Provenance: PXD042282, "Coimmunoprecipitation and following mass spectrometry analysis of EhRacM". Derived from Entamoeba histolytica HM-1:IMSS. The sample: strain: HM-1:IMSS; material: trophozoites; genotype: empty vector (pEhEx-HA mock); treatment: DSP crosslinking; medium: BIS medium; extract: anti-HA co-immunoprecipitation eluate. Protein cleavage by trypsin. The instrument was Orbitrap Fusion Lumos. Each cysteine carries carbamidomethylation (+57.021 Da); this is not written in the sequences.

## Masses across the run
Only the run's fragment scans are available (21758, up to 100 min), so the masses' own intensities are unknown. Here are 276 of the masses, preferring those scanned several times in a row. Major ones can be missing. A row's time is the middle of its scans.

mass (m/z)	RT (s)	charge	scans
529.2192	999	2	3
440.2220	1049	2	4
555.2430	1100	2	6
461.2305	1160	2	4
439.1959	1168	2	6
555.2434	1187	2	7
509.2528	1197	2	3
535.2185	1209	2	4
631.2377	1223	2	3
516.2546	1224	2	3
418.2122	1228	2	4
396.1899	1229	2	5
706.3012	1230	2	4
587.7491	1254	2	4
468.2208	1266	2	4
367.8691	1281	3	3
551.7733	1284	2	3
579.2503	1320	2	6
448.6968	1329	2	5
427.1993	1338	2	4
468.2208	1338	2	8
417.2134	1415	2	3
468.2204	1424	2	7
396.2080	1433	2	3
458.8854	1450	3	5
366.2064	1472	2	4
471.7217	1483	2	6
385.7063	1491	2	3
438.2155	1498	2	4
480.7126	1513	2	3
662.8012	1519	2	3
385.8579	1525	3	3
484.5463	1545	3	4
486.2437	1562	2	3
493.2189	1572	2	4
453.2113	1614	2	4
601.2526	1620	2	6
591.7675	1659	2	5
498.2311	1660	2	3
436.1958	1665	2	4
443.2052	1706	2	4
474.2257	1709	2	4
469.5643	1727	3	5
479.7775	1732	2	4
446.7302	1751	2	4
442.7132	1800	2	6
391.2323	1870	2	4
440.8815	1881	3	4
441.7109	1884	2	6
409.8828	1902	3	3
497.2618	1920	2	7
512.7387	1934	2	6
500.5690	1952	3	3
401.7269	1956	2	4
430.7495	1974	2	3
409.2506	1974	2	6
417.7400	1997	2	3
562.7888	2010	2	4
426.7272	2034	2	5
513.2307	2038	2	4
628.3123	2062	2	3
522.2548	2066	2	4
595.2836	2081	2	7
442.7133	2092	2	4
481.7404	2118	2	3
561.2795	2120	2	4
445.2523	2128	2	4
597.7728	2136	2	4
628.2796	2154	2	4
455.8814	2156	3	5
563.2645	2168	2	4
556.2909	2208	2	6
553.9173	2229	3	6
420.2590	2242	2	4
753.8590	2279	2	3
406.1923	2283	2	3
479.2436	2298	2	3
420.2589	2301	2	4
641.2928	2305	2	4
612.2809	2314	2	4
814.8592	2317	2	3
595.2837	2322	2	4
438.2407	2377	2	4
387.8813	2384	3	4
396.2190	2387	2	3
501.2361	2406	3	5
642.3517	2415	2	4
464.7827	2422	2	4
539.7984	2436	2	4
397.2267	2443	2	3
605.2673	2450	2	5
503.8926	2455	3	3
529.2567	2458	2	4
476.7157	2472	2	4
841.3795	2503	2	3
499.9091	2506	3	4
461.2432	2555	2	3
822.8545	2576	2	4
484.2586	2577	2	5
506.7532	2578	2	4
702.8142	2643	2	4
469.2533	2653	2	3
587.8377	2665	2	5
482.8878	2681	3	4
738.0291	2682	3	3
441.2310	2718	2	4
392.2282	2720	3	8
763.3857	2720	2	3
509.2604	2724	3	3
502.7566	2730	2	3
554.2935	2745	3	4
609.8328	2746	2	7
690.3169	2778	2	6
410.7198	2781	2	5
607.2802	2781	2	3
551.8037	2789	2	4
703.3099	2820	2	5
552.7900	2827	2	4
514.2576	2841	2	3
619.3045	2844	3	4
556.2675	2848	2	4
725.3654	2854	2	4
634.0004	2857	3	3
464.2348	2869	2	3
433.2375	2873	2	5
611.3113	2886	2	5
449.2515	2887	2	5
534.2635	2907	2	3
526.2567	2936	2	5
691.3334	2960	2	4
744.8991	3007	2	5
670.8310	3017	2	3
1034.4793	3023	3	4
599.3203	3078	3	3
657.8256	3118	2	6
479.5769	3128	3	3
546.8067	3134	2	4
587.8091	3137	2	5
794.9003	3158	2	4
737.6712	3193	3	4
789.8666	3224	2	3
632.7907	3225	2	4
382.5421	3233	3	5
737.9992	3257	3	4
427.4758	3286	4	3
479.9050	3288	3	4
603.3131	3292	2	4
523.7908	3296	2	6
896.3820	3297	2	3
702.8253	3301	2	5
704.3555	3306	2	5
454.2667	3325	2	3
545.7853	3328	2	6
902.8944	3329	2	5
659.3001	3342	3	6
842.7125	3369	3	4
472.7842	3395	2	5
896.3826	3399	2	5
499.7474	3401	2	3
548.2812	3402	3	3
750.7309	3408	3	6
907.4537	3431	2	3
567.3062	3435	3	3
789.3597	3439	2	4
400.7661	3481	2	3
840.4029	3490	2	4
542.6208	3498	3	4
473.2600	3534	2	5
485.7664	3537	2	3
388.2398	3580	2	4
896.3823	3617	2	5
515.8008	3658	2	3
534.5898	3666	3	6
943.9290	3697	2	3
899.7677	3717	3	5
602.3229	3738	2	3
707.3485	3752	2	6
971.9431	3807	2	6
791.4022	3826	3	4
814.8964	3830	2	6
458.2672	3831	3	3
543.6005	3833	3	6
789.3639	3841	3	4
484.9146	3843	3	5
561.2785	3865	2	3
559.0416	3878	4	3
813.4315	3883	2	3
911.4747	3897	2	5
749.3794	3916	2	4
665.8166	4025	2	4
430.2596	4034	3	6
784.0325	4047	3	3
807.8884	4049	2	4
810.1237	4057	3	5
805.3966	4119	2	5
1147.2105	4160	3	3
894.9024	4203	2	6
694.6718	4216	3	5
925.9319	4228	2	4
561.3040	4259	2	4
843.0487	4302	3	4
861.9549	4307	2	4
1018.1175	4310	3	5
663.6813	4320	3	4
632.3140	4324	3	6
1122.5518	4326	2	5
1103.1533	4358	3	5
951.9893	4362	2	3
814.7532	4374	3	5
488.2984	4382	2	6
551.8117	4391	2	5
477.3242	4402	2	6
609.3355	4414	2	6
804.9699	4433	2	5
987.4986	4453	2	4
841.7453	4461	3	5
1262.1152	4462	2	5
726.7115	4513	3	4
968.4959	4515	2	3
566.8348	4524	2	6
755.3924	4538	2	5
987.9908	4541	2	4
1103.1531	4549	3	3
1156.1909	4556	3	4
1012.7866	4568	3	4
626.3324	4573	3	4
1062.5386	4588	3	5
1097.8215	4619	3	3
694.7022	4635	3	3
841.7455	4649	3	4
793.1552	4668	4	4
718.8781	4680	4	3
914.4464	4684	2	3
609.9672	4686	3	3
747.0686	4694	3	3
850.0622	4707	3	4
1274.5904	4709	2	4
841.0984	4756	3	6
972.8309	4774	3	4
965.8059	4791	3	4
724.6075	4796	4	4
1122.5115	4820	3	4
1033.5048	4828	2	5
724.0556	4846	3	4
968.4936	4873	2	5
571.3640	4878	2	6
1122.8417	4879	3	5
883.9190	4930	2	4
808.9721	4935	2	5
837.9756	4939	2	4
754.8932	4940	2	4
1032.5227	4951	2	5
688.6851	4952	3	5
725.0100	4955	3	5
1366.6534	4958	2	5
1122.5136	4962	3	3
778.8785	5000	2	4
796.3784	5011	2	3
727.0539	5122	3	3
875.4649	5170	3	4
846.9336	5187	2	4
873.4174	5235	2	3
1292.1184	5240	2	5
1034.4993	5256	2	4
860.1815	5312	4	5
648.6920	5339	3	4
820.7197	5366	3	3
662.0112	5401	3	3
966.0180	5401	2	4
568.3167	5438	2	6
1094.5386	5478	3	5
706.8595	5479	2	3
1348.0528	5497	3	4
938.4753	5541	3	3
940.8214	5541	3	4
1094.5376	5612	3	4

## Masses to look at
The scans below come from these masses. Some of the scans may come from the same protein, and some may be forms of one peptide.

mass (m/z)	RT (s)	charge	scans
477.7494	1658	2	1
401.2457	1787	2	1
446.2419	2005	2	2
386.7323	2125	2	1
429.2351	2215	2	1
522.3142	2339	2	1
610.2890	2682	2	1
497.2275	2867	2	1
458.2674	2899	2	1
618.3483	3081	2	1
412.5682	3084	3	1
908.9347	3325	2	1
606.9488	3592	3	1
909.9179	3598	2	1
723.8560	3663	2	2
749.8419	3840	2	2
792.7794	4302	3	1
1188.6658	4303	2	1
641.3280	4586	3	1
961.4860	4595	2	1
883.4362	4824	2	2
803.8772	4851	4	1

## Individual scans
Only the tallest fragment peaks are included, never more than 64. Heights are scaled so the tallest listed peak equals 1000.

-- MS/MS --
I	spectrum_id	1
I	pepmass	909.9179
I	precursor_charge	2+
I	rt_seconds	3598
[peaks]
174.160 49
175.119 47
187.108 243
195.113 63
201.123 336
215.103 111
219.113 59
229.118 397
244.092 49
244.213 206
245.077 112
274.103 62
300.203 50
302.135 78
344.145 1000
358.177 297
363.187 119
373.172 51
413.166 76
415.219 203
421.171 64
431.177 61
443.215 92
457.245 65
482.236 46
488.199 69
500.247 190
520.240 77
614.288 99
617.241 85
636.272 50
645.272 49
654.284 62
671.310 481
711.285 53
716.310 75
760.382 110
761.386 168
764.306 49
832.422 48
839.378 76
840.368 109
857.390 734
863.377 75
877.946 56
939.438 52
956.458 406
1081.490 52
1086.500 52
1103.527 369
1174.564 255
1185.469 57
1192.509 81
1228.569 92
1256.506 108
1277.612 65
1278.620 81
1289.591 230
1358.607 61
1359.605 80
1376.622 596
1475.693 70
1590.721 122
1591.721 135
Annotated peaks: 187.11 (VS internal); 201.12 (a2); 215.10 (DV internal); 219.11 (AF internal); 229.12 (b2); 245.08 (ED internal); 274.10 (SDA internal); 302.14 (DVS internal); 344.15 (b3); 363.19 (y3); 373.17 (VSDA internal); 415.22 (a4); 421.17 (SDAF internal); 431.18 (EDVS internal); 443.22 (b4); 482.24 (y4-18); 500.25 (y4); 614.29 (y5); 645.27 (b6); 654.28 (y6-17); 671.31 (y6); 716.31 (b7); 839.38 (y7-18); 840.37 (y7-17); 857.39 (y7); 863.38 (b8); 939.44 (y8-17); 956.46 (y8); 1086.50 (y9-17); 1103.53 (y9); 1174.56 (y10); 1289.59 (y11); 1358.61 (y12-18); 1359.61 (y12-17); 1376.62 (y12); 1475.69 (y13); 1590.72 (y14); 1591.72 (y14 13C)
Plausible peptides: {"VEDVSDAFVWGNHSEK": "99%"}

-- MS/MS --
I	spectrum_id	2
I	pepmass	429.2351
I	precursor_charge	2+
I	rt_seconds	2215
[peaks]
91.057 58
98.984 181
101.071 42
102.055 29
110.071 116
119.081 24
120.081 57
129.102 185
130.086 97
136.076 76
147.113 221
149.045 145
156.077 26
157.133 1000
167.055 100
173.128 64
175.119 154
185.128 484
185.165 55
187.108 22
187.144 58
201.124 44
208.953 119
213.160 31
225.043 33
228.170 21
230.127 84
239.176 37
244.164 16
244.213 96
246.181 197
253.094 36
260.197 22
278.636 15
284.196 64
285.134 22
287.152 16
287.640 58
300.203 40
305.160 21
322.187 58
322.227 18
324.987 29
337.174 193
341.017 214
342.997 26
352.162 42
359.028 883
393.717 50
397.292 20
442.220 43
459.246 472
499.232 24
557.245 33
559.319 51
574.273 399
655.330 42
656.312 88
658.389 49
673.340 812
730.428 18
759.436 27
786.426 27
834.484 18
Annotated peaks: 110.07 (Imm-H); 120.08 (Imm-F); 157.13 (a2); 175.12 (y1); 185.13 (b2); 185.17 (IV-28 internal); 213.16 (IV internal); 253.09 (DH internal); 278.64 (y4-18^2); 284.20 (b3); 285.13 (HF internal); 287.64 (y4^2); 305.16 (y2-17); 322.19 (y2); 337.17 (y5^2); 352.16 (VDH internal); 393.72 (y6^2); 442.22 (y3-17); 459.25 (y3); 499.23 (VDHF internal); 557.25 (y4-17); 574.27 (y4); 655.33 (y5-18); 656.31 (y5-17); 673.34 (y5); 786.43 (y6)
Plausible peptides: {"AIVDHFR": "99%"}

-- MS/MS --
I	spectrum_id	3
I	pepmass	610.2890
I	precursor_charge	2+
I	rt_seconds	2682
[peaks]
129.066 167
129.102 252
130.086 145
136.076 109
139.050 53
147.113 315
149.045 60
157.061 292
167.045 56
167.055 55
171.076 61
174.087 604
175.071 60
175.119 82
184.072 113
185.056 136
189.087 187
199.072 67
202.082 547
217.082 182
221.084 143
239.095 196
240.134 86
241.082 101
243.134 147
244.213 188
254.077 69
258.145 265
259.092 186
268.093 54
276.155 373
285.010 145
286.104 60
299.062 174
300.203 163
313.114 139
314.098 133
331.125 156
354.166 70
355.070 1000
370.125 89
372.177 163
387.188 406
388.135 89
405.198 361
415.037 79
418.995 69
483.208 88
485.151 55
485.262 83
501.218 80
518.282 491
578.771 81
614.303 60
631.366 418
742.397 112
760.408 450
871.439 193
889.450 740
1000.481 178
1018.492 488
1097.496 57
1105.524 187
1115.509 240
Annotated peaks: 129.10 (y1-18); 130.09 (y1-17); 147.11 (y1); 174.09 (a2); 184.07 (b2-18); 185.06 (b2-17); 189.09 (SE-28 internal); 199.07 (SE-18 internal); 202.08 (b2); 217.08 (SE internal); 241.08 (EE-18 internal); 243.13 (EL internal); 258.15 (y2-18); 259.09 (EE internal); 276.16 (y2); 313.11 (b3-18); 314.10 (b3-17); 331.13 (b3); 354.17 (EEL-18 internal); 370.13 (EEE-18 internal); 372.18 (EEL internal); 387.19 (y3-18); 388.14 (EEE internal); 405.20 (y3); 485.26 (EELL internal); 501.22 (EEEL internal); 518.28 (y4); 631.37 (y5); 742.40 (y6-18); 760.41 (y6); 871.44 (y7-18); 889.45 (y7); 1000.48 (y8-18); 1018.49 (y8); 1105.52 (y9)
Plausible peptides: {"NSEEELLEEK": "99%"}

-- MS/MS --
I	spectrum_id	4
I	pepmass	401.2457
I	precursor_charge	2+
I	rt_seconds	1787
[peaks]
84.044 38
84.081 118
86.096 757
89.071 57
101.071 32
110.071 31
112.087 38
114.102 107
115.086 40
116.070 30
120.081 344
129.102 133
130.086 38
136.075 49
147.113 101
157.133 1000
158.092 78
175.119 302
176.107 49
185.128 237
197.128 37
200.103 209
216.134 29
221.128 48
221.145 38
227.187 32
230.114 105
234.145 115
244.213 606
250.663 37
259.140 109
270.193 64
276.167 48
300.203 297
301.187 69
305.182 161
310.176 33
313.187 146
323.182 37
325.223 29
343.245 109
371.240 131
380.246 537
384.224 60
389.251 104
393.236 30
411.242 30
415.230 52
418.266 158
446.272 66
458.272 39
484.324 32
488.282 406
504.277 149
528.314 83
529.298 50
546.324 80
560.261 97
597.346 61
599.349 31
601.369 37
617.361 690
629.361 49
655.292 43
Annotated peaks: 84.04 (Imm-Q-17); 84.08 (Imm-K-17); 86.10 (Imm-L/I); 101.07 (Imm-Q); 129.10 (y1-18); 130.09 (y1-17); 147.11 (y1); 157.13 (a2); 185.13 (b2); 200.10 (AQ internal); 216.13 (y2-18); 234.15 (y2); 305.18 (y3); 313.19 (IAQ internal); 384.22 (b4); 418.27 (y4); 528.31 (y5-18); 529.30 (y5-17); 546.32 (y5); 599.35 (y6-18); 617.36 (y6)
Plausible peptides: {"AIAQIASK": "99%"}

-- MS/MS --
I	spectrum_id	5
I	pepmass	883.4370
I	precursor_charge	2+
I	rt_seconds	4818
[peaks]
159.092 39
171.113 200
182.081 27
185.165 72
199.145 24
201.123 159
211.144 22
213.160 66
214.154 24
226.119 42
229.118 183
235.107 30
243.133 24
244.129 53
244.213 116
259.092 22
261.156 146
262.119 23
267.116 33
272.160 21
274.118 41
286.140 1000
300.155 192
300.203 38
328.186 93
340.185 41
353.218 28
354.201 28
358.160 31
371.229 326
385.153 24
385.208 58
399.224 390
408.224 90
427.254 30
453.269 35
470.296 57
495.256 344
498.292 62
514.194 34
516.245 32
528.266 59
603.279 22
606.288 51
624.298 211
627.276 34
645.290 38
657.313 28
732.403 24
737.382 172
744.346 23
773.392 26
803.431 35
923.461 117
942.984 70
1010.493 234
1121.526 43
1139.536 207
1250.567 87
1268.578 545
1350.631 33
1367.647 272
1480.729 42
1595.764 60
Annotated peaks: 159.09 (Imm-W); 171.11 (b2); 185.17 (LV-28 internal); 201.12 (DL-28 internal); 213.16 (LV internal); 229.12 (DL internal); 235.11 (SF internal); 243.13 (LE internal); 244.13 (y2-17); 259.09 (EE internal); 261.16 (y2); 262.12 (FN internal); 274.12 (SW internal); 286.14 (b3); 300.16 (ADL internal); 328.19 (DLV internal); 358.16 (VEE internal); 371.23 (a4); 399.22 (b4); 408.22 (y3); 470.30 (a5); 495.26 (y4); 498.29 (b5); 516.25 (ESWL internal); 606.29 (y5-18); 624.30 (y5); 737.38 (y6); 923.46 (y7); 1010.49 (y8); 1121.53 (y9-18); 1139.54 (y9); 1250.57 (y10-18); 1268.58 (y10); 1350.63 (y11-17); 1367.65 (y11); 1480.73 (y12); 1595.76 (y13)
Plausible peptides: {"VADLVEESWLESFNK": "99%"}

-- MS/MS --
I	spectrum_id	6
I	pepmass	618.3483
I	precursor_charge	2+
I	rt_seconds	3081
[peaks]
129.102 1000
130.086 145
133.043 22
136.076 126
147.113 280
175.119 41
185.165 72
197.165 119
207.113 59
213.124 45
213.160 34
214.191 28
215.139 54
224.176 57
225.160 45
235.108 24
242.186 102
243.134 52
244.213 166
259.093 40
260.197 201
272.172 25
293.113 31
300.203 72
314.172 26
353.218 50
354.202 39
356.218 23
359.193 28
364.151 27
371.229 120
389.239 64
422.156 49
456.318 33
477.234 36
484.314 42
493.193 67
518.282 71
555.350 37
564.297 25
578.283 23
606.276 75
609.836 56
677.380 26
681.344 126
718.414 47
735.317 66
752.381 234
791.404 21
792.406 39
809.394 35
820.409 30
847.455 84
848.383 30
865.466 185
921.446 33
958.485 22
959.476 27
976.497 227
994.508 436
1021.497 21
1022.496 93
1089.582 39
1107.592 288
Annotated peaks: 129.10 (y1-18); 130.09 (y1-17); 136.08 (Imm-Y); 147.11 (y1); 207.11 (AY-28 internal); 214.19 (a2); 215.14 (LE-28 internal); 224.18 (b2-18); 225.16 (b2-17); 235.11 (AY internal); 242.19 (b2); 243.13 (LE internal); 259.09 (EE internal); 260.20 (y2); 293.11 (YE internal); 314.17 (EIA internal); 353.22 (b3-18); 354.20 (b3-17); 356.22 (LEI internal); 364.15 (AYE internal); 371.23 (b3); 389.24 (y3); 422.16 (YEE internal); 456.32 (a4); 477.23 (EIAY internal); 484.31 (b4); 493.19 (AYEE internal); 518.28 (y4); 555.35 (b5); 609.84 (prec-17^2); 681.34 (y5); 718.41 (b6); 752.38 (y6); 847.46 (b7); 865.47 (y7); 958.49 (b8-18); 959.48 (b8-17); 976.50 (b8); 994.51 (y8); 1089.58 (b9); 1107.59 (y9)
Plausible peptides: {"KLEIAYEEIK": "99%"}

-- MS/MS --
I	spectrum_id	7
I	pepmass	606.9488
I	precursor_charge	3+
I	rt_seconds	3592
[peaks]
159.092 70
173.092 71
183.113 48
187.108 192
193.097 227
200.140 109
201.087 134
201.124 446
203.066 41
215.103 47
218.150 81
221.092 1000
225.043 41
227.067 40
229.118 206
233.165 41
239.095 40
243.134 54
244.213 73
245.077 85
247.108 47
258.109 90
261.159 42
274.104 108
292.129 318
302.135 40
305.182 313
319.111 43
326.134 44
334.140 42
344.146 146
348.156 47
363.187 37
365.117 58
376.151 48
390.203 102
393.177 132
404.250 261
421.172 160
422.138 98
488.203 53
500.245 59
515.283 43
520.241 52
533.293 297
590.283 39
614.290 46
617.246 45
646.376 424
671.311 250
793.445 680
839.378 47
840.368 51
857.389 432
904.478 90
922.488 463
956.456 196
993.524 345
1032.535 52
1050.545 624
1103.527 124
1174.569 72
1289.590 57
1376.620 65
The same neutral mass as scan 1, at another charge and at about the same time. Recurring here: that scan's y5, y6, y7, y8, y9, y10, y11 and y12.
Annotated peaks: 159.09 (Imm-W); 173.09 (y3-18^2); 201.12 (a2); 229.12 (b2); 274.10 (SDA internal); 302.14 (DVS internal); 326.13 (b3-18); 334.14 (DAF internal); 344.15 (b3); 363.19 (y3); 500.25 (y4); 614.29 (y5); 671.31 (y6); 839.38 (y7-18); 840.37 (y7-17); 857.39 (y7); 956.46 (y8); 1103.53 (y9); 1174.57 (y10); 1289.59 (y11); 1376.62 (y12)
Plausible peptides: {"VEDVSDAFVWGNHSEK": "99%"}
Likely interfering peptide: YGAEFLEVSAK, charge 2, m/z 607.31; its peaks: 218.15 (y2); 221.09 (b2); 292.13 (b3); 305.18 (y3); 404.25 (y4); 421.17 (b4); 533.29 (y5); 646.38 (y6); 793.45 (y7); 922.49 (y8); 993.52 (y9); 1050.55 (y10)

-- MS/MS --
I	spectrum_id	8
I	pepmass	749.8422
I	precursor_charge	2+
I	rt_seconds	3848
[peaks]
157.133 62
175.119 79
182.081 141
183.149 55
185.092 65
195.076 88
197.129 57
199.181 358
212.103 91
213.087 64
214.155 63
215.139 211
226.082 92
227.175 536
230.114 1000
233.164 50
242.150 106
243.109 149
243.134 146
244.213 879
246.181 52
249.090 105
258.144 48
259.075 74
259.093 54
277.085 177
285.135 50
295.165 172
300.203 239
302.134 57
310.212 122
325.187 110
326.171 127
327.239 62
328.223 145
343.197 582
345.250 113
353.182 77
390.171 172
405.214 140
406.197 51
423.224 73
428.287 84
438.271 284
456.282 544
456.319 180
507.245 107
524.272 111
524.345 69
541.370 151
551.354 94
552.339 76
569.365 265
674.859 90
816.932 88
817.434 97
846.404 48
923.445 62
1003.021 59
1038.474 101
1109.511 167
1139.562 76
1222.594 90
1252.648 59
Annotated peaks: 213.09 (b2-64); 246.18 (y2); 249.09 (a2); 259.08 (b2-18); 277.09 (b2); 326.17 (b3-64); 390.17 (b3); 456.32 (y4); 923.45 (y7); 1038.47 (y8); 1109.51 (y9); 1222.59 (y10)
Plausible peptides: {"M[Oxidation]ELADCCFPLVK": "90%"}

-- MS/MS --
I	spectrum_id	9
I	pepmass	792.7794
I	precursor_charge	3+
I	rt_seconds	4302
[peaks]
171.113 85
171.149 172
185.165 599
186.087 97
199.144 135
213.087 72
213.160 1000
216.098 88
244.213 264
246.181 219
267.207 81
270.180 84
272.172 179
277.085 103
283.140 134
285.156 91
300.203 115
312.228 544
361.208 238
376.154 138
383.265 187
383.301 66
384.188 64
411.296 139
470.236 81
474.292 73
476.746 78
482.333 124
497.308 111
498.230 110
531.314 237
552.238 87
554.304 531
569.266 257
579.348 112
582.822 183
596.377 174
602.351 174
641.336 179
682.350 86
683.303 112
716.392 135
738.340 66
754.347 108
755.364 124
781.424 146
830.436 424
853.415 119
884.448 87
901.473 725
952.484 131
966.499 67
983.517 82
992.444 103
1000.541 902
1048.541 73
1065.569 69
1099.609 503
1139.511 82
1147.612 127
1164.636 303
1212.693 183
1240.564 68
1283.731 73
Annotated peaks: 171.11 (VA internal); 171.15 (VV-28 internal); 185.17 (a2); 186.09 (AN internal); 199.14 (VV internal); 213.16 (b2); 216.10 (NT internal); 246.18 (y2); 270.18 (VVA internal); 283.14 (ANP internal); 285.16 (VAN internal); 312.23 (b3); 361.21 (y3); 383.27 (LVVA internal); 383.30 (a4); 384.19 (PANT internal); 411.30 (b4); 474.29 (y4); 482.33 (b5); 498.23 (PANTN internal); 531.31 (y5); 569.27 (PANTNA internal); 579.35 (b6-17); 596.38 (b6); 602.35 (y6); 716.39 (y7); 830.44 (y8); 884.45 (y9-17); 901.47 (y9); 983.52 (y20^2); 1000.54 (y10); 1099.61 (y11); 1147.61 (b12-17); 1164.64 (b12); 1212.69 (y12); 1283.73 (y13)
Plausible peptides: {"VLVVANPANTNALVVANNAGIDVK": "99%"}

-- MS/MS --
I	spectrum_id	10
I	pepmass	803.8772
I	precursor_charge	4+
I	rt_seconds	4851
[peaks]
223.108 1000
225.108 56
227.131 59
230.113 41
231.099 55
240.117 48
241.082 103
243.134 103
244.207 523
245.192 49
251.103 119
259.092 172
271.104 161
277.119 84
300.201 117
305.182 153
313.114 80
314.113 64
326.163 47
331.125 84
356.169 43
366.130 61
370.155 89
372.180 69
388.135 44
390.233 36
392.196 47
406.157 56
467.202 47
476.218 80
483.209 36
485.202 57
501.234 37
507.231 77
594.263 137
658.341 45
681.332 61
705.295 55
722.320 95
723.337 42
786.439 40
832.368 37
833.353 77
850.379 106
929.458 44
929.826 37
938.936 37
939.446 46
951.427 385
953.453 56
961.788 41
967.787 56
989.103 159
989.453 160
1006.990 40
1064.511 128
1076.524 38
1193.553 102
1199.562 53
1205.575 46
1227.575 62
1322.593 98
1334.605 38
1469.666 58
Annotated peaks: 271.10 (y2); 313.11 (b3-18); 331.13 (b3); 388.14 (EEE internal); 476.22 (y8^2); 507.23 (y4); 594.26 (y5); 705.30 (y6-17); 722.32 (y6); 832.37 (y7-18); 833.35 (y7-17); 850.38 (y7); 951.43 (y8); 1064.51 (y9); 1193.55 (y10); 1199.56 (y20^2); 1322.59 (y11); 1469.67 (y12)
Plausible peptides: {"NSEEELIEEQKLETAFEEITQQSHVHD": "90%"}

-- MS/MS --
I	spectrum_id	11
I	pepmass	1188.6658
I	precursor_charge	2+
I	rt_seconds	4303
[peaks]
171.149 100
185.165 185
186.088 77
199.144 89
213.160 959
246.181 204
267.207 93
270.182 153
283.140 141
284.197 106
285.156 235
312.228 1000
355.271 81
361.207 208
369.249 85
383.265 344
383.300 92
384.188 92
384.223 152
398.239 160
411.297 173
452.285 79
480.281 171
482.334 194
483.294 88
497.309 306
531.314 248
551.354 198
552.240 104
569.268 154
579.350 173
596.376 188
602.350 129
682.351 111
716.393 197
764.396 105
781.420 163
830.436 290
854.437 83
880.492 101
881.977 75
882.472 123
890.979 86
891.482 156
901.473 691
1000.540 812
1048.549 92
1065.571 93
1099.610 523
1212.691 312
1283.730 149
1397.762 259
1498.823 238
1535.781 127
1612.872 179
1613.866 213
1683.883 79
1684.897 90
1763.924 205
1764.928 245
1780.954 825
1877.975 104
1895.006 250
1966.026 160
Same neutral mass as scan 9, in a different charge state and at about the same time. The peaks in common include that scan's y6, y7, y8, y9, y10, y11, y12 and y13.
Annotated peaks: 171.15 (VV-28 internal); 185.17 (a2); 186.09 (AN internal); 199.14 (VV internal); 213.16 (b2); 246.18 (y2); 270.18 (VVA internal); 283.14 (ANP internal); 284.20 (ALV internal); 285.16 (VAN internal); 312.23 (b3); 361.21 (y3); 383.27 (LVVA internal); 383.30 (a4); 384.19 (PANT internal); 384.22 (VVAN internal); 398.24 (NALV internal); 411.30 (b4); 482.33 (b5); 531.31 (y5); 569.27 (PANTNA internal); 579.35 (b6-17); 596.38 (b6); 602.35 (y6); 716.39 (y7); 830.44 (y8); 881.98 (y18-18^2); 882.47 (y18-17^2); 890.98 (y18^2); 891.48 (y18^2 13C); 901.47 (y9); 1000.54 (y10); 1099.61 (y11); 1212.69 (y12); 1283.73 (y13); 1397.76 (y14); 1498.82 (y15); 1612.87 (y16); 1613.87 (y16 13C); 1763.92 (y18-17); 1764.93 (y18-17 13C); 1780.95 (y18); 1877.98 (y19-17); 1895.01 (y19); 1966.03 (y20)
Plausible peptides: {"VLVVANPANTNALVVANNAGIDVK": "99%"}

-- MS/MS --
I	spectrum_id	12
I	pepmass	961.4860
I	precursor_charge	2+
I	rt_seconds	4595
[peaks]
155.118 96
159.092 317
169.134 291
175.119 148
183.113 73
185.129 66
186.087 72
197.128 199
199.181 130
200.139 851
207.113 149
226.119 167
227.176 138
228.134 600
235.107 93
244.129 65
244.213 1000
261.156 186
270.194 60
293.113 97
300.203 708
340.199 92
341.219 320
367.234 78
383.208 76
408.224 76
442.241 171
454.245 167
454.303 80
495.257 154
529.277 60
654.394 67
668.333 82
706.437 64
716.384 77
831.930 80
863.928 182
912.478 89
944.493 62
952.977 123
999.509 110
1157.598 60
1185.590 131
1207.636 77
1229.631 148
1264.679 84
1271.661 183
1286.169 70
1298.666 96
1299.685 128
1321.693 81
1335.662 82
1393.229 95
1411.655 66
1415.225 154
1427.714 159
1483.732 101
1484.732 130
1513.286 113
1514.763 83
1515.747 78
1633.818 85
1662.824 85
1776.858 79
Relative to scan 5, the neutral mass is about 156.10 Da heavier. The peaks in common include scan 5's y2, y3 and y4. Shifted by that mass: that scan's b3 to 442.24 (b4 here), b5 to 654.39 (b6 here).
Annotated peaks: 159.09 (Imm-W); 244.13 (y2-17); 261.16 (y2); 408.22 (y3); 442.24 (b4); 495.26 (y4); 654.39 (b6); 912.48 (b8); 952.98 (prec-17^2); 999.51 (b9); 1157.60 (a10); 1185.59 (b10); 1298.67 (b11); 1427.71 (b12)
Plausible peptides: {"RVADLVEESWLESFNK": "99%"}

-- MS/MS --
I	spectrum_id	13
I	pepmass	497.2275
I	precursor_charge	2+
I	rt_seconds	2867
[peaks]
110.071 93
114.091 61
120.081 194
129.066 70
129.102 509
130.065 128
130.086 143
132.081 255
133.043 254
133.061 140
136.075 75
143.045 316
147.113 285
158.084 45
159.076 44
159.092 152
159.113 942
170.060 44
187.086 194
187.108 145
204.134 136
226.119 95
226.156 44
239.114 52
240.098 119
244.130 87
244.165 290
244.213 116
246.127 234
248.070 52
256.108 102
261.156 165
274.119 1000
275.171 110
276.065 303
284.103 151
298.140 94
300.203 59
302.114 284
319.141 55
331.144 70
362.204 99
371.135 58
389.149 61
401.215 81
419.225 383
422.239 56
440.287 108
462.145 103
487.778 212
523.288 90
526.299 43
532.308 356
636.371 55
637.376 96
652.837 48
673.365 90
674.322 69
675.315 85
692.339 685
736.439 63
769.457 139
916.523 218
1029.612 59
Annotated peaks: 129.10 (y1-18); 130.09 (y1-17); 133.04 (Imm-C(cam)); 147.11 (y1); 159.09 (Imm-W); 244.13 (y2-17); 261.16 (y2); 274.12 (a2); 284.10 (b2-18); 302.11 (b2); 331.14 (CLG internal); 362.20 (y3); 401.22 (y4-18); 419.23 (y4); 462.15 (b3); 532.31 (y5); 675.32 (y6-17); 692.34 (y6)
Plausible peptides: {"DWCLGTNK": "99%"}
Likely interfering peptide: SVDCIFSNKPVPK, charge 3, m/z 497.60; its peaks: 187.11 (b2); 244.17 (y2); 440.29 (y4); 769.46 (y7); 916.52 (y8); 1029.61 (y9)

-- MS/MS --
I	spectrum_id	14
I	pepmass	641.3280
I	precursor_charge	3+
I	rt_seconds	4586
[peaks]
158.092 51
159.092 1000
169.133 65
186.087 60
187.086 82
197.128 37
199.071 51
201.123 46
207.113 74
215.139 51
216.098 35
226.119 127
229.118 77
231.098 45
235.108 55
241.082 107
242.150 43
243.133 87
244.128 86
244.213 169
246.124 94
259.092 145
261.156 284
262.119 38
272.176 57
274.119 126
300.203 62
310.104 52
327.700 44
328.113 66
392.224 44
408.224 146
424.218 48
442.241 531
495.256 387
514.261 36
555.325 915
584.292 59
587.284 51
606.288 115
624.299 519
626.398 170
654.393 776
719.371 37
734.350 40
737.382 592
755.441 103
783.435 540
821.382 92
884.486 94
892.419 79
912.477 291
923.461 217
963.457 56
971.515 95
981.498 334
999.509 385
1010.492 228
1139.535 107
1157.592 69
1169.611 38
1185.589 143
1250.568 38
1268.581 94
The same neutral mass as scan 12, in a different charge state and at about the same time. Recurring here: scan 12's b4, b6, b8, b9, b10, y2, y3 and y4.
Annotated peaks: 159.09 (Imm-W); 201.12 (DL-28 internal); 207.11 (SF-28 internal); 215.14 (LE-28 internal); 229.12 (DL internal); 231.10 (EE-28 internal); 235.11 (SF internal); 241.08 (EE-18 internal); 243.13 (LE internal); 244.13 (y2-17); 246.12 (SW-28 internal); 259.09 (EE internal); 261.16 (y2); 262.12 (FN internal); 274.12 (SW internal); 327.70 (b6^2); 392.22 (b7^2); 408.22 (y3); 442.24 (b4); 495.26 (y4); 555.33 (b5); 584.29 (b10-18^2); 606.29 (y5-18); 624.30 (y5); 626.40 (a6); 654.39 (b6); 719.37 (y6-18); 737.38 (y6); 755.44 (a7); 783.44 (b7); 884.49 (a8); 912.48 (b8); 923.46 (y7); 971.52 (a9); 981.50 (b9-18); 999.51 (b9); 1010.49 (y8); 1139.54 (y9); 1157.59 (a10); 1185.59 (b10); 1250.57 (y10-18); 1268.58 (y10)
Plausible peptides: {"RVADLVEESWLESFNK": "99%"}

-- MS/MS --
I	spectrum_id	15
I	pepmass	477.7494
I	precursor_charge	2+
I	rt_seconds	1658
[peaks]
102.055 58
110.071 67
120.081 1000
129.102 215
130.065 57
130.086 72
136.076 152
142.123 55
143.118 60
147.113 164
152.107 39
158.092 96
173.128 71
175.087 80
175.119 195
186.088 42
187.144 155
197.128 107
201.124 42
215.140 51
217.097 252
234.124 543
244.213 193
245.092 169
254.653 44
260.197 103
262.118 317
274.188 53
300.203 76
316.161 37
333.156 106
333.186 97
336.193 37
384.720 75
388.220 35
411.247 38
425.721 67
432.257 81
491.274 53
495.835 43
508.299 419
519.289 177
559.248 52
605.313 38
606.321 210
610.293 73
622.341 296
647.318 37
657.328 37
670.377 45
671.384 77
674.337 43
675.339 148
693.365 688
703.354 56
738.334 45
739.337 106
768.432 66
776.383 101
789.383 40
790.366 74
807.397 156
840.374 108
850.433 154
Annotated peaks: 110.07 (Imm-H); 120.08 (Imm-F); 158.09 (y1-17); 175.12 (y1); 186.09 (AN internal); 234.12 (a2); 245.09 (b2-17); 254.65 (y4^2); 262.12 (b2); 274.19 (y2); 333.16 (b3); 411.25 (y3); 491.27 (y4-17); 508.30 (y4); 605.31 (y5-17); 622.34 (y5)
Plausible peptides: {"NFANPHVR": "99%"}

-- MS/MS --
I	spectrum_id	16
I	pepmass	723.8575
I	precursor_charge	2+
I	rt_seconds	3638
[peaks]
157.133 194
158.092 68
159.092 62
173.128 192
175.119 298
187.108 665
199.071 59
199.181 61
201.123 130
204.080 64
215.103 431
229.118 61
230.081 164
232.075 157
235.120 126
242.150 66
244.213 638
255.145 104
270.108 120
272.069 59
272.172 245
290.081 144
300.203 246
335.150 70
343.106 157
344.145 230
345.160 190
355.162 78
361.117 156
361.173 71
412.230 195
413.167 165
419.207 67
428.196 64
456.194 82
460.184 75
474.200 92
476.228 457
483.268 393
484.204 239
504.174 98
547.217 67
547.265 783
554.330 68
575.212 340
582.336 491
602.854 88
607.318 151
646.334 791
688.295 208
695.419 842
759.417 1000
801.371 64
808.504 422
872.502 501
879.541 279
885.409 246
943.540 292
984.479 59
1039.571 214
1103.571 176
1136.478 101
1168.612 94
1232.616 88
Annotated peaks: 158.09 (y1-17); 175.12 (y1); 187.11 (a2); 201.12 (VE-28 internal); 204.08 (CA-28 internal); 215.10 (b2); 229.12 (VE internal); 232.08 (CA internal); 255.15 (y2-17); 272.07 (EC-18 internal); 272.17 (y2); 290.08 (EC internal); 343.11 (ECA-18 internal); 344.15 (b3); 345.16 (CAI internal); 361.12 (ECA internal); 412.23 (y4-64); 419.21 (y3); 460.18 (VECA internal); 474.20 (ECAI internal); 476.23 (y4); 483.27 (y5-64); 504.17 (b4); 547.22 (a5); 547.27 (y5); 575.21 (b5); 582.34 (y6-64); 646.33 (y6); 688.30 (b6); 695.42 (y7-64); 759.42 (y7); 808.50 (y8-64); 872.50 (y8); 879.54 (y9-64); 943.54 (y9); 1039.57 (y10-64); 1103.57 (y10); 1168.61 (y11-64); 1232.62 (y11)
Plausible peptides: {"DVECAILVAGM[Oxidation]PR": "99%"}

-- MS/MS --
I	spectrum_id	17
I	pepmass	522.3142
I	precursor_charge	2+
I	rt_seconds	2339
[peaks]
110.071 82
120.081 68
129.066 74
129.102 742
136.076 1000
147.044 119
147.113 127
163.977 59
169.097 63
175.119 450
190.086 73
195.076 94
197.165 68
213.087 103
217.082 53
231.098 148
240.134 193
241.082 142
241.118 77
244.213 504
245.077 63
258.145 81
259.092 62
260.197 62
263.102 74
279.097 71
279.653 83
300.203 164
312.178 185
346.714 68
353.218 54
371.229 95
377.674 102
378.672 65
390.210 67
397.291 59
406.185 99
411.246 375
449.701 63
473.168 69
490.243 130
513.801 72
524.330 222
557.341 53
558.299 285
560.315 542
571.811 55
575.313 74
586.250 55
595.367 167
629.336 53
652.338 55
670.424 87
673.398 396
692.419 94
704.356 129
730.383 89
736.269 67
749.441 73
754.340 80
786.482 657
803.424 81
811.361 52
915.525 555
Annotated peaks: 175.12 (y1); 240.13 (b2-18); 241.12 (b2-17); 258.15 (b2); 353.22 (b3-18); 371.23 (b3); 390.21 (y3); 513.80 (prec-17^2); 560.32 (y5); 673.40 (y6); 786.48 (y7); 915.53 (y8)
Plausible peptides: {"KELIGINTR": "99%"}

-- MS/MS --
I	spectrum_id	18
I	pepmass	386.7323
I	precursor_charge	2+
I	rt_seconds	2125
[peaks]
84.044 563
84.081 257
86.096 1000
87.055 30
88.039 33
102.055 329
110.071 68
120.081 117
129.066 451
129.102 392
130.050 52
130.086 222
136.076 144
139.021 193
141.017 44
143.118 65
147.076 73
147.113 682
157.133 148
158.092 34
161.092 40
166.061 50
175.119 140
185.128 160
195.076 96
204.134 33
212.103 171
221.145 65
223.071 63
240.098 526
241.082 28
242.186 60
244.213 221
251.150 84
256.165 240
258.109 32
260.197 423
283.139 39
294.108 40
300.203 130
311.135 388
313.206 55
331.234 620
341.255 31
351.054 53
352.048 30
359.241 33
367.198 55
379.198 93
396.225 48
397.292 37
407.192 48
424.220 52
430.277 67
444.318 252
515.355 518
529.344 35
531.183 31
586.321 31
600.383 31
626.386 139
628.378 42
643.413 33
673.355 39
Annotated peaks: 84.04 (Imm-E-18); 84.08 (Imm-K-17); 86.10 (Imm-L/I); 102.06 (a1); 129.10 (y1-18); 130.09 (y1-17); 147.11 (y1); 157.13 (AL-28 internal); 185.13 (AL internal); 240.10 (b2-18); 241.08 (b2-17); 242.19 (y2-18); 256.17 (ALA internal); 258.11 (b2); 260.20 (y2); 311.14 (b3-18); 331.23 (y3); 424.22 (b4-18); 444.32 (y4); 515.36 (y5); 626.39 (y6-17); 643.41 (y6)
Plausible peptides: {"EQALALK": "99%"}

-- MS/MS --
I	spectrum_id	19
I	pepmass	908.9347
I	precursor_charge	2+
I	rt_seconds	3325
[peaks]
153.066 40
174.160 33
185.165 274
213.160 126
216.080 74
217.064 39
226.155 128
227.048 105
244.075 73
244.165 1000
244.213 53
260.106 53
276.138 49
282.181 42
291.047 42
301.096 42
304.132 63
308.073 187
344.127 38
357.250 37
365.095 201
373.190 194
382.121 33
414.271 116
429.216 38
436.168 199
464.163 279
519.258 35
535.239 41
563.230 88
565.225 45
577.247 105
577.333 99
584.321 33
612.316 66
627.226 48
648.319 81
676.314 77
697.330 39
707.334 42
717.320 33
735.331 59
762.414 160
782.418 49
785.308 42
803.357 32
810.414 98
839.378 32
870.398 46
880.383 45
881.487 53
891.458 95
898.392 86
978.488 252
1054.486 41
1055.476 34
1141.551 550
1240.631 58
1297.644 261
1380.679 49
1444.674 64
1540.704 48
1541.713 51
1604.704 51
Annotated peaks: 185.17 (a2); 213.16 (b2); 226.16 (y2-18); 244.17 (y2); 260.11 (VC internal); 304.13 (M[Oxidation]GV internal); 308.07 (CM[Oxidation] internal); 357.25 (y3); 365.10 (CM[Oxidation]G internal); 373.19 (b3); 414.27 (y4); 464.16 (VCM[Oxidation]G internal); 577.25 (b5); 577.33 (y5); 612.32 (b6-64); 648.32 (a6); 676.31 (b6); 762.41 (y7); 839.38 (b7); 891.46 (y8); 978.49 (y9); 1141.55 (y10); 1240.63 (y11); 1297.64 (y12); 1380.68 (y13-64); 1444.67 (y13); 1540.70 (y14-64); 1541.71 (y14-64 13C); 1604.70 (y14)
Plausible peptides: {"IVCM[Oxidation]GVYSEGQYGIPK": "99%"}

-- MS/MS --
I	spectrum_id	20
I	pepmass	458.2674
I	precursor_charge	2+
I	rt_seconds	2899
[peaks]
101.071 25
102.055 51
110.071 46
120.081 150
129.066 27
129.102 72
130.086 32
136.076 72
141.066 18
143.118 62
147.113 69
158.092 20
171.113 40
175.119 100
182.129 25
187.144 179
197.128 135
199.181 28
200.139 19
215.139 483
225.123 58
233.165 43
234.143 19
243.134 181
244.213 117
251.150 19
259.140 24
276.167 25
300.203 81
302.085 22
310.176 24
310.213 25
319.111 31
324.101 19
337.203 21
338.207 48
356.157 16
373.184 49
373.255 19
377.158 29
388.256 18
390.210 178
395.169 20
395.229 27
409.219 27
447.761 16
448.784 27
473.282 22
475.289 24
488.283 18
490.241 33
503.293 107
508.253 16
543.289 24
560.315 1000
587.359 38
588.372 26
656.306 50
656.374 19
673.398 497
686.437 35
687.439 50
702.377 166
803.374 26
Against scan 17, the neutral mass is about 128.09 Da lighter. The peaks in common include scan 17's y1, y3, y5 and y6. Moved by the same mass: scan 17's b3 to 243.13 (b2 here).
Annotated peaks: 102.06 (a1); 143.12 (IG-28 internal); 158.09 (y1-17); 171.11 (IG internal); 175.12 (y1); 215.14 (a2); 225.12 (b2-18); 243.13 (b2); 259.14 (y2-17); 276.17 (y2); 337.20 (y6^2); 338.21 (b3-18); 373.18 (y3-17); 390.21 (y3); 395.23 (b4-18); 503.29 (y4); 543.29 (y5-17); 560.32 (y5); 656.37 (y6-17); 673.40 (y6)
Plausible peptides: {"ELIGINTR": "99%"}

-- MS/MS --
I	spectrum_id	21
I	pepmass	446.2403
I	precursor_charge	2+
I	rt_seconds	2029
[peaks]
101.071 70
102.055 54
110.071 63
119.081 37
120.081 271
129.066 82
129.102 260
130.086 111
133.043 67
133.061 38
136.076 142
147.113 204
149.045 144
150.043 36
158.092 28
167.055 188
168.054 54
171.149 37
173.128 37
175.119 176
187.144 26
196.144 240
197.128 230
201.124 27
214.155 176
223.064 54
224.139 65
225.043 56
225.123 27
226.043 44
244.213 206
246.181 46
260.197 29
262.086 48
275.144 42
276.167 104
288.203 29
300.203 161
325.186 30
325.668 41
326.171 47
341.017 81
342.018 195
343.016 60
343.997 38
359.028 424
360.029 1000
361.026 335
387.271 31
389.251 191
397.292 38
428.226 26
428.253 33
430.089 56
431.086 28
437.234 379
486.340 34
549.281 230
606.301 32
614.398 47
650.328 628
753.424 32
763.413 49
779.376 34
Annotated peaks: 101.07 (a1); 133.04 (Imm-C(cam)); 158.09 (y1-17); 175.12 (y1); 214.16 (a2); 224.14 (b2-18); 225.12 (b2-17); 275.14 (y4^2); 276.17 (y2); 325.19 (b3-18); 325.67 (y5^2); 326.17 (b3-17); 389.25 (y3); 437.23 (prec-18^2); 549.28 (y4); 650.33 (y5); 763.41 (y6)
Plausible peptides: {"QITCLTR": "99%"}

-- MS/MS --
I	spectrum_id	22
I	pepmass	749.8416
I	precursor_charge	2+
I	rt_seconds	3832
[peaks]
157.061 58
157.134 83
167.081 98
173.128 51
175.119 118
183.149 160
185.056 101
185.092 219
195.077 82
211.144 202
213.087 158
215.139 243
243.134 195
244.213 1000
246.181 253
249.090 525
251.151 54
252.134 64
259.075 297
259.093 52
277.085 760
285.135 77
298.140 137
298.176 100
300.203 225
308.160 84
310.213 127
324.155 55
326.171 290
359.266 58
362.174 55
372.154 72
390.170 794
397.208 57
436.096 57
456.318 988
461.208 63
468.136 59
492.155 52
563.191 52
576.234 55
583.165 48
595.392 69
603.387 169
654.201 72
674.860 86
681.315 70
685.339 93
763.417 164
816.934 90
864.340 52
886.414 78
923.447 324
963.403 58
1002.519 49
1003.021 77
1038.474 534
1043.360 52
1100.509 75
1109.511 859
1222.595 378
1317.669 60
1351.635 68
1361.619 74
Same precursor as scan 8 and at about the same time. Recurring here: scan 8's b2, b3, y2, y4, y7, y8, y9 and y10.
Annotated peaks: 183.15 (PL-28 internal); 211.14 (PL internal); 213.09 (b2-64); 215.14 (EL-28 internal); 243.13 (EL internal); 246.18 (y2); 249.09 (a2); 259.08 (b2-18); 277.09 (b2); 310.21 (PLV internal); 326.17 (b3-64); 359.27 (y3); 362.17 (a3); 390.17 (b3); 397.21 (b4-64); 436.10 (DCC internal); 456.32 (y4); 461.21 (b4); 468.14 (CCF internal); 576.23 (b5); 583.17 (DCCF internal); 603.39 (y5); 763.42 (y6); 923.45 (y7); 1038.47 (y8); 1043.36 (b8); 1109.51 (y9); 1222.60 (y10); 1351.64 (y11)
Plausible peptides: {"M[Oxidation]ELADCCFPLVK": "99%"}

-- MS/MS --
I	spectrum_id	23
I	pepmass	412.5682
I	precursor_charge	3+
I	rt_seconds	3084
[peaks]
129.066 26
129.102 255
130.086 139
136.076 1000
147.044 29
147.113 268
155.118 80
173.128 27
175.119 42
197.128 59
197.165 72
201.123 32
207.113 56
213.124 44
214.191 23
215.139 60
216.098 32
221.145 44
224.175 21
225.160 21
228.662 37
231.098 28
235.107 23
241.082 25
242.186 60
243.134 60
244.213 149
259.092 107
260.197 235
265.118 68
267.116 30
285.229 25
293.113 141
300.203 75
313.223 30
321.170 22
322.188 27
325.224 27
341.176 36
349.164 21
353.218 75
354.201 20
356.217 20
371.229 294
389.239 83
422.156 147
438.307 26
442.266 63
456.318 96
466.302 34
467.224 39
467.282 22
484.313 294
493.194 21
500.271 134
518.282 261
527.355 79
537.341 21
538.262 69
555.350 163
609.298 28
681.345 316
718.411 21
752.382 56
The same neutral mass as scan 6, in a different charge state and at about the same time. Recurring here: that scan's b5, b6, y1, y2, y3, y4, y5 and y6.
Annotated peaks: 129.10 (y1-18); 130.09 (y1-17); 136.08 (Imm-Y); 147.11 (y1); 207.11 (AY-28 internal); 214.19 (a2); 215.14 (LE-28 internal); 224.18 (b2-18); 225.16 (b2-17); 231.10 (EE-28 internal); 235.11 (AY internal); 241.08 (EE-18 internal); 242.19 (b2); 243.13 (LE internal); 259.09 (EE internal); 260.20 (y2); 265.12 (YE-28 internal); 293.11 (YE internal); 341.18 (y5^2); 353.22 (b3-18); 354.20 (b3-17); 356.22 (LEI internal); 371.23 (b3); 389.24 (y3); 422.16 (YEE internal); 456.32 (a4); 466.30 (b4-18); 467.28 (b4-17); 484.31 (b4); 493.19 (AYEE internal); 500.27 (y4-18); 518.28 (y4); 527.36 (a5); 537.34 (b5-18); 555.35 (b5); 681.35 (y5); 718.41 (b6); 752.38 (y6)
Plausible peptides: {"KLEIAYEEIK": "99%"}

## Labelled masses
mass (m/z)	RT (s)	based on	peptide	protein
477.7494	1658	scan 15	NFANPHVR	Malate dehydrogenase (A0A8U0WPY4)
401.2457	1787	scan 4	AIAQIASK	Malate dehydrogenase (A0A8U0WPY4)
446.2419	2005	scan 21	QITCLTR	Malate dehydrogenase (A0A8U0WPY4)
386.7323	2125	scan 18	EQALALK	Malate dehydrogenase (A0A8U0WPY4)
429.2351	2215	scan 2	AIVDHFR	Malate dehydrogenase (A0A8U0WPY4)
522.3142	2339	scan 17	KELIGINTR	Malate dehydrogenase (A0A8U0WPY4)
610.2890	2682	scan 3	NSEEELLEEK	Malate dehydrogenase (A0A8U0WPY4)
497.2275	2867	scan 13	DWCLGTNK	Malate dehydrogenase (A0A8U0WPY4)
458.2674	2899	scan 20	ELIGINTR	Malate dehydrogenase (A0A8U0WPY4)
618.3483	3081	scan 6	KLEIAYEEIK	Malate dehydrogenase (A0A8U0WPY4)
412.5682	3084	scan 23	KLEIAYEEIK	Malate dehydrogenase (A0A8U0WPY4)
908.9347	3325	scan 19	IVCM[Oxidation]GVYSEGQYGIPK	Malate dehydrogenase (A0A8U0WPY4)
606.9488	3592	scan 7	VEDVSDAFVWGNHSEK	Malate dehydrogenase (A0A8U0WPY4)
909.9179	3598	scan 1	VEDVSDAFVWGNHSEK	Malate dehydrogenase (A0A8U0WPY4)
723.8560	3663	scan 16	DVECAILVAGM[Oxidation]PR	Malate dehydrogenase (A0A8U0WPY4)
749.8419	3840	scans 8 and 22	M[Oxidation]ELADCCFPLVK	Malate dehydrogenase (A0A8U0WPY4)
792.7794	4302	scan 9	VLVVANPANTNALVVANNAGIDVK	Malate dehydrogenase (A0A8U0WPY4)
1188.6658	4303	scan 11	VLVVANPANTNALVVANNAGIDVK	Malate dehydrogenase (A0A8U0WPY4)
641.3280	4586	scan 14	RVADLVEESWLESFNK	Malate dehydrogenase (A0A8U0WPY4)
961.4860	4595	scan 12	RVADLVEESWLESFNK	Malate dehydrogenase (A0A8U0WPY4)
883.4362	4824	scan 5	VADLVEESWLESFNK	Malate dehydrogenase (A0A8U0WPY4)
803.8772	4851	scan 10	NSEEELIEEQKLETAFEEITQQSHVHD	a variant or close relative of Malate dehydrogenase (A0A8U0WPY4)

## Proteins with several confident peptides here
- Scans 1, 2, 3, 4, 5, 6, 7, 8, 9, 10, 11, 12, 13, 14, 15, 16, 17, 18, 19, 20, 21, 22 and 23: 18 peptides of Malate dehydrogenase (EHI_030810, A0A8U0WPY4) or of its close relatives.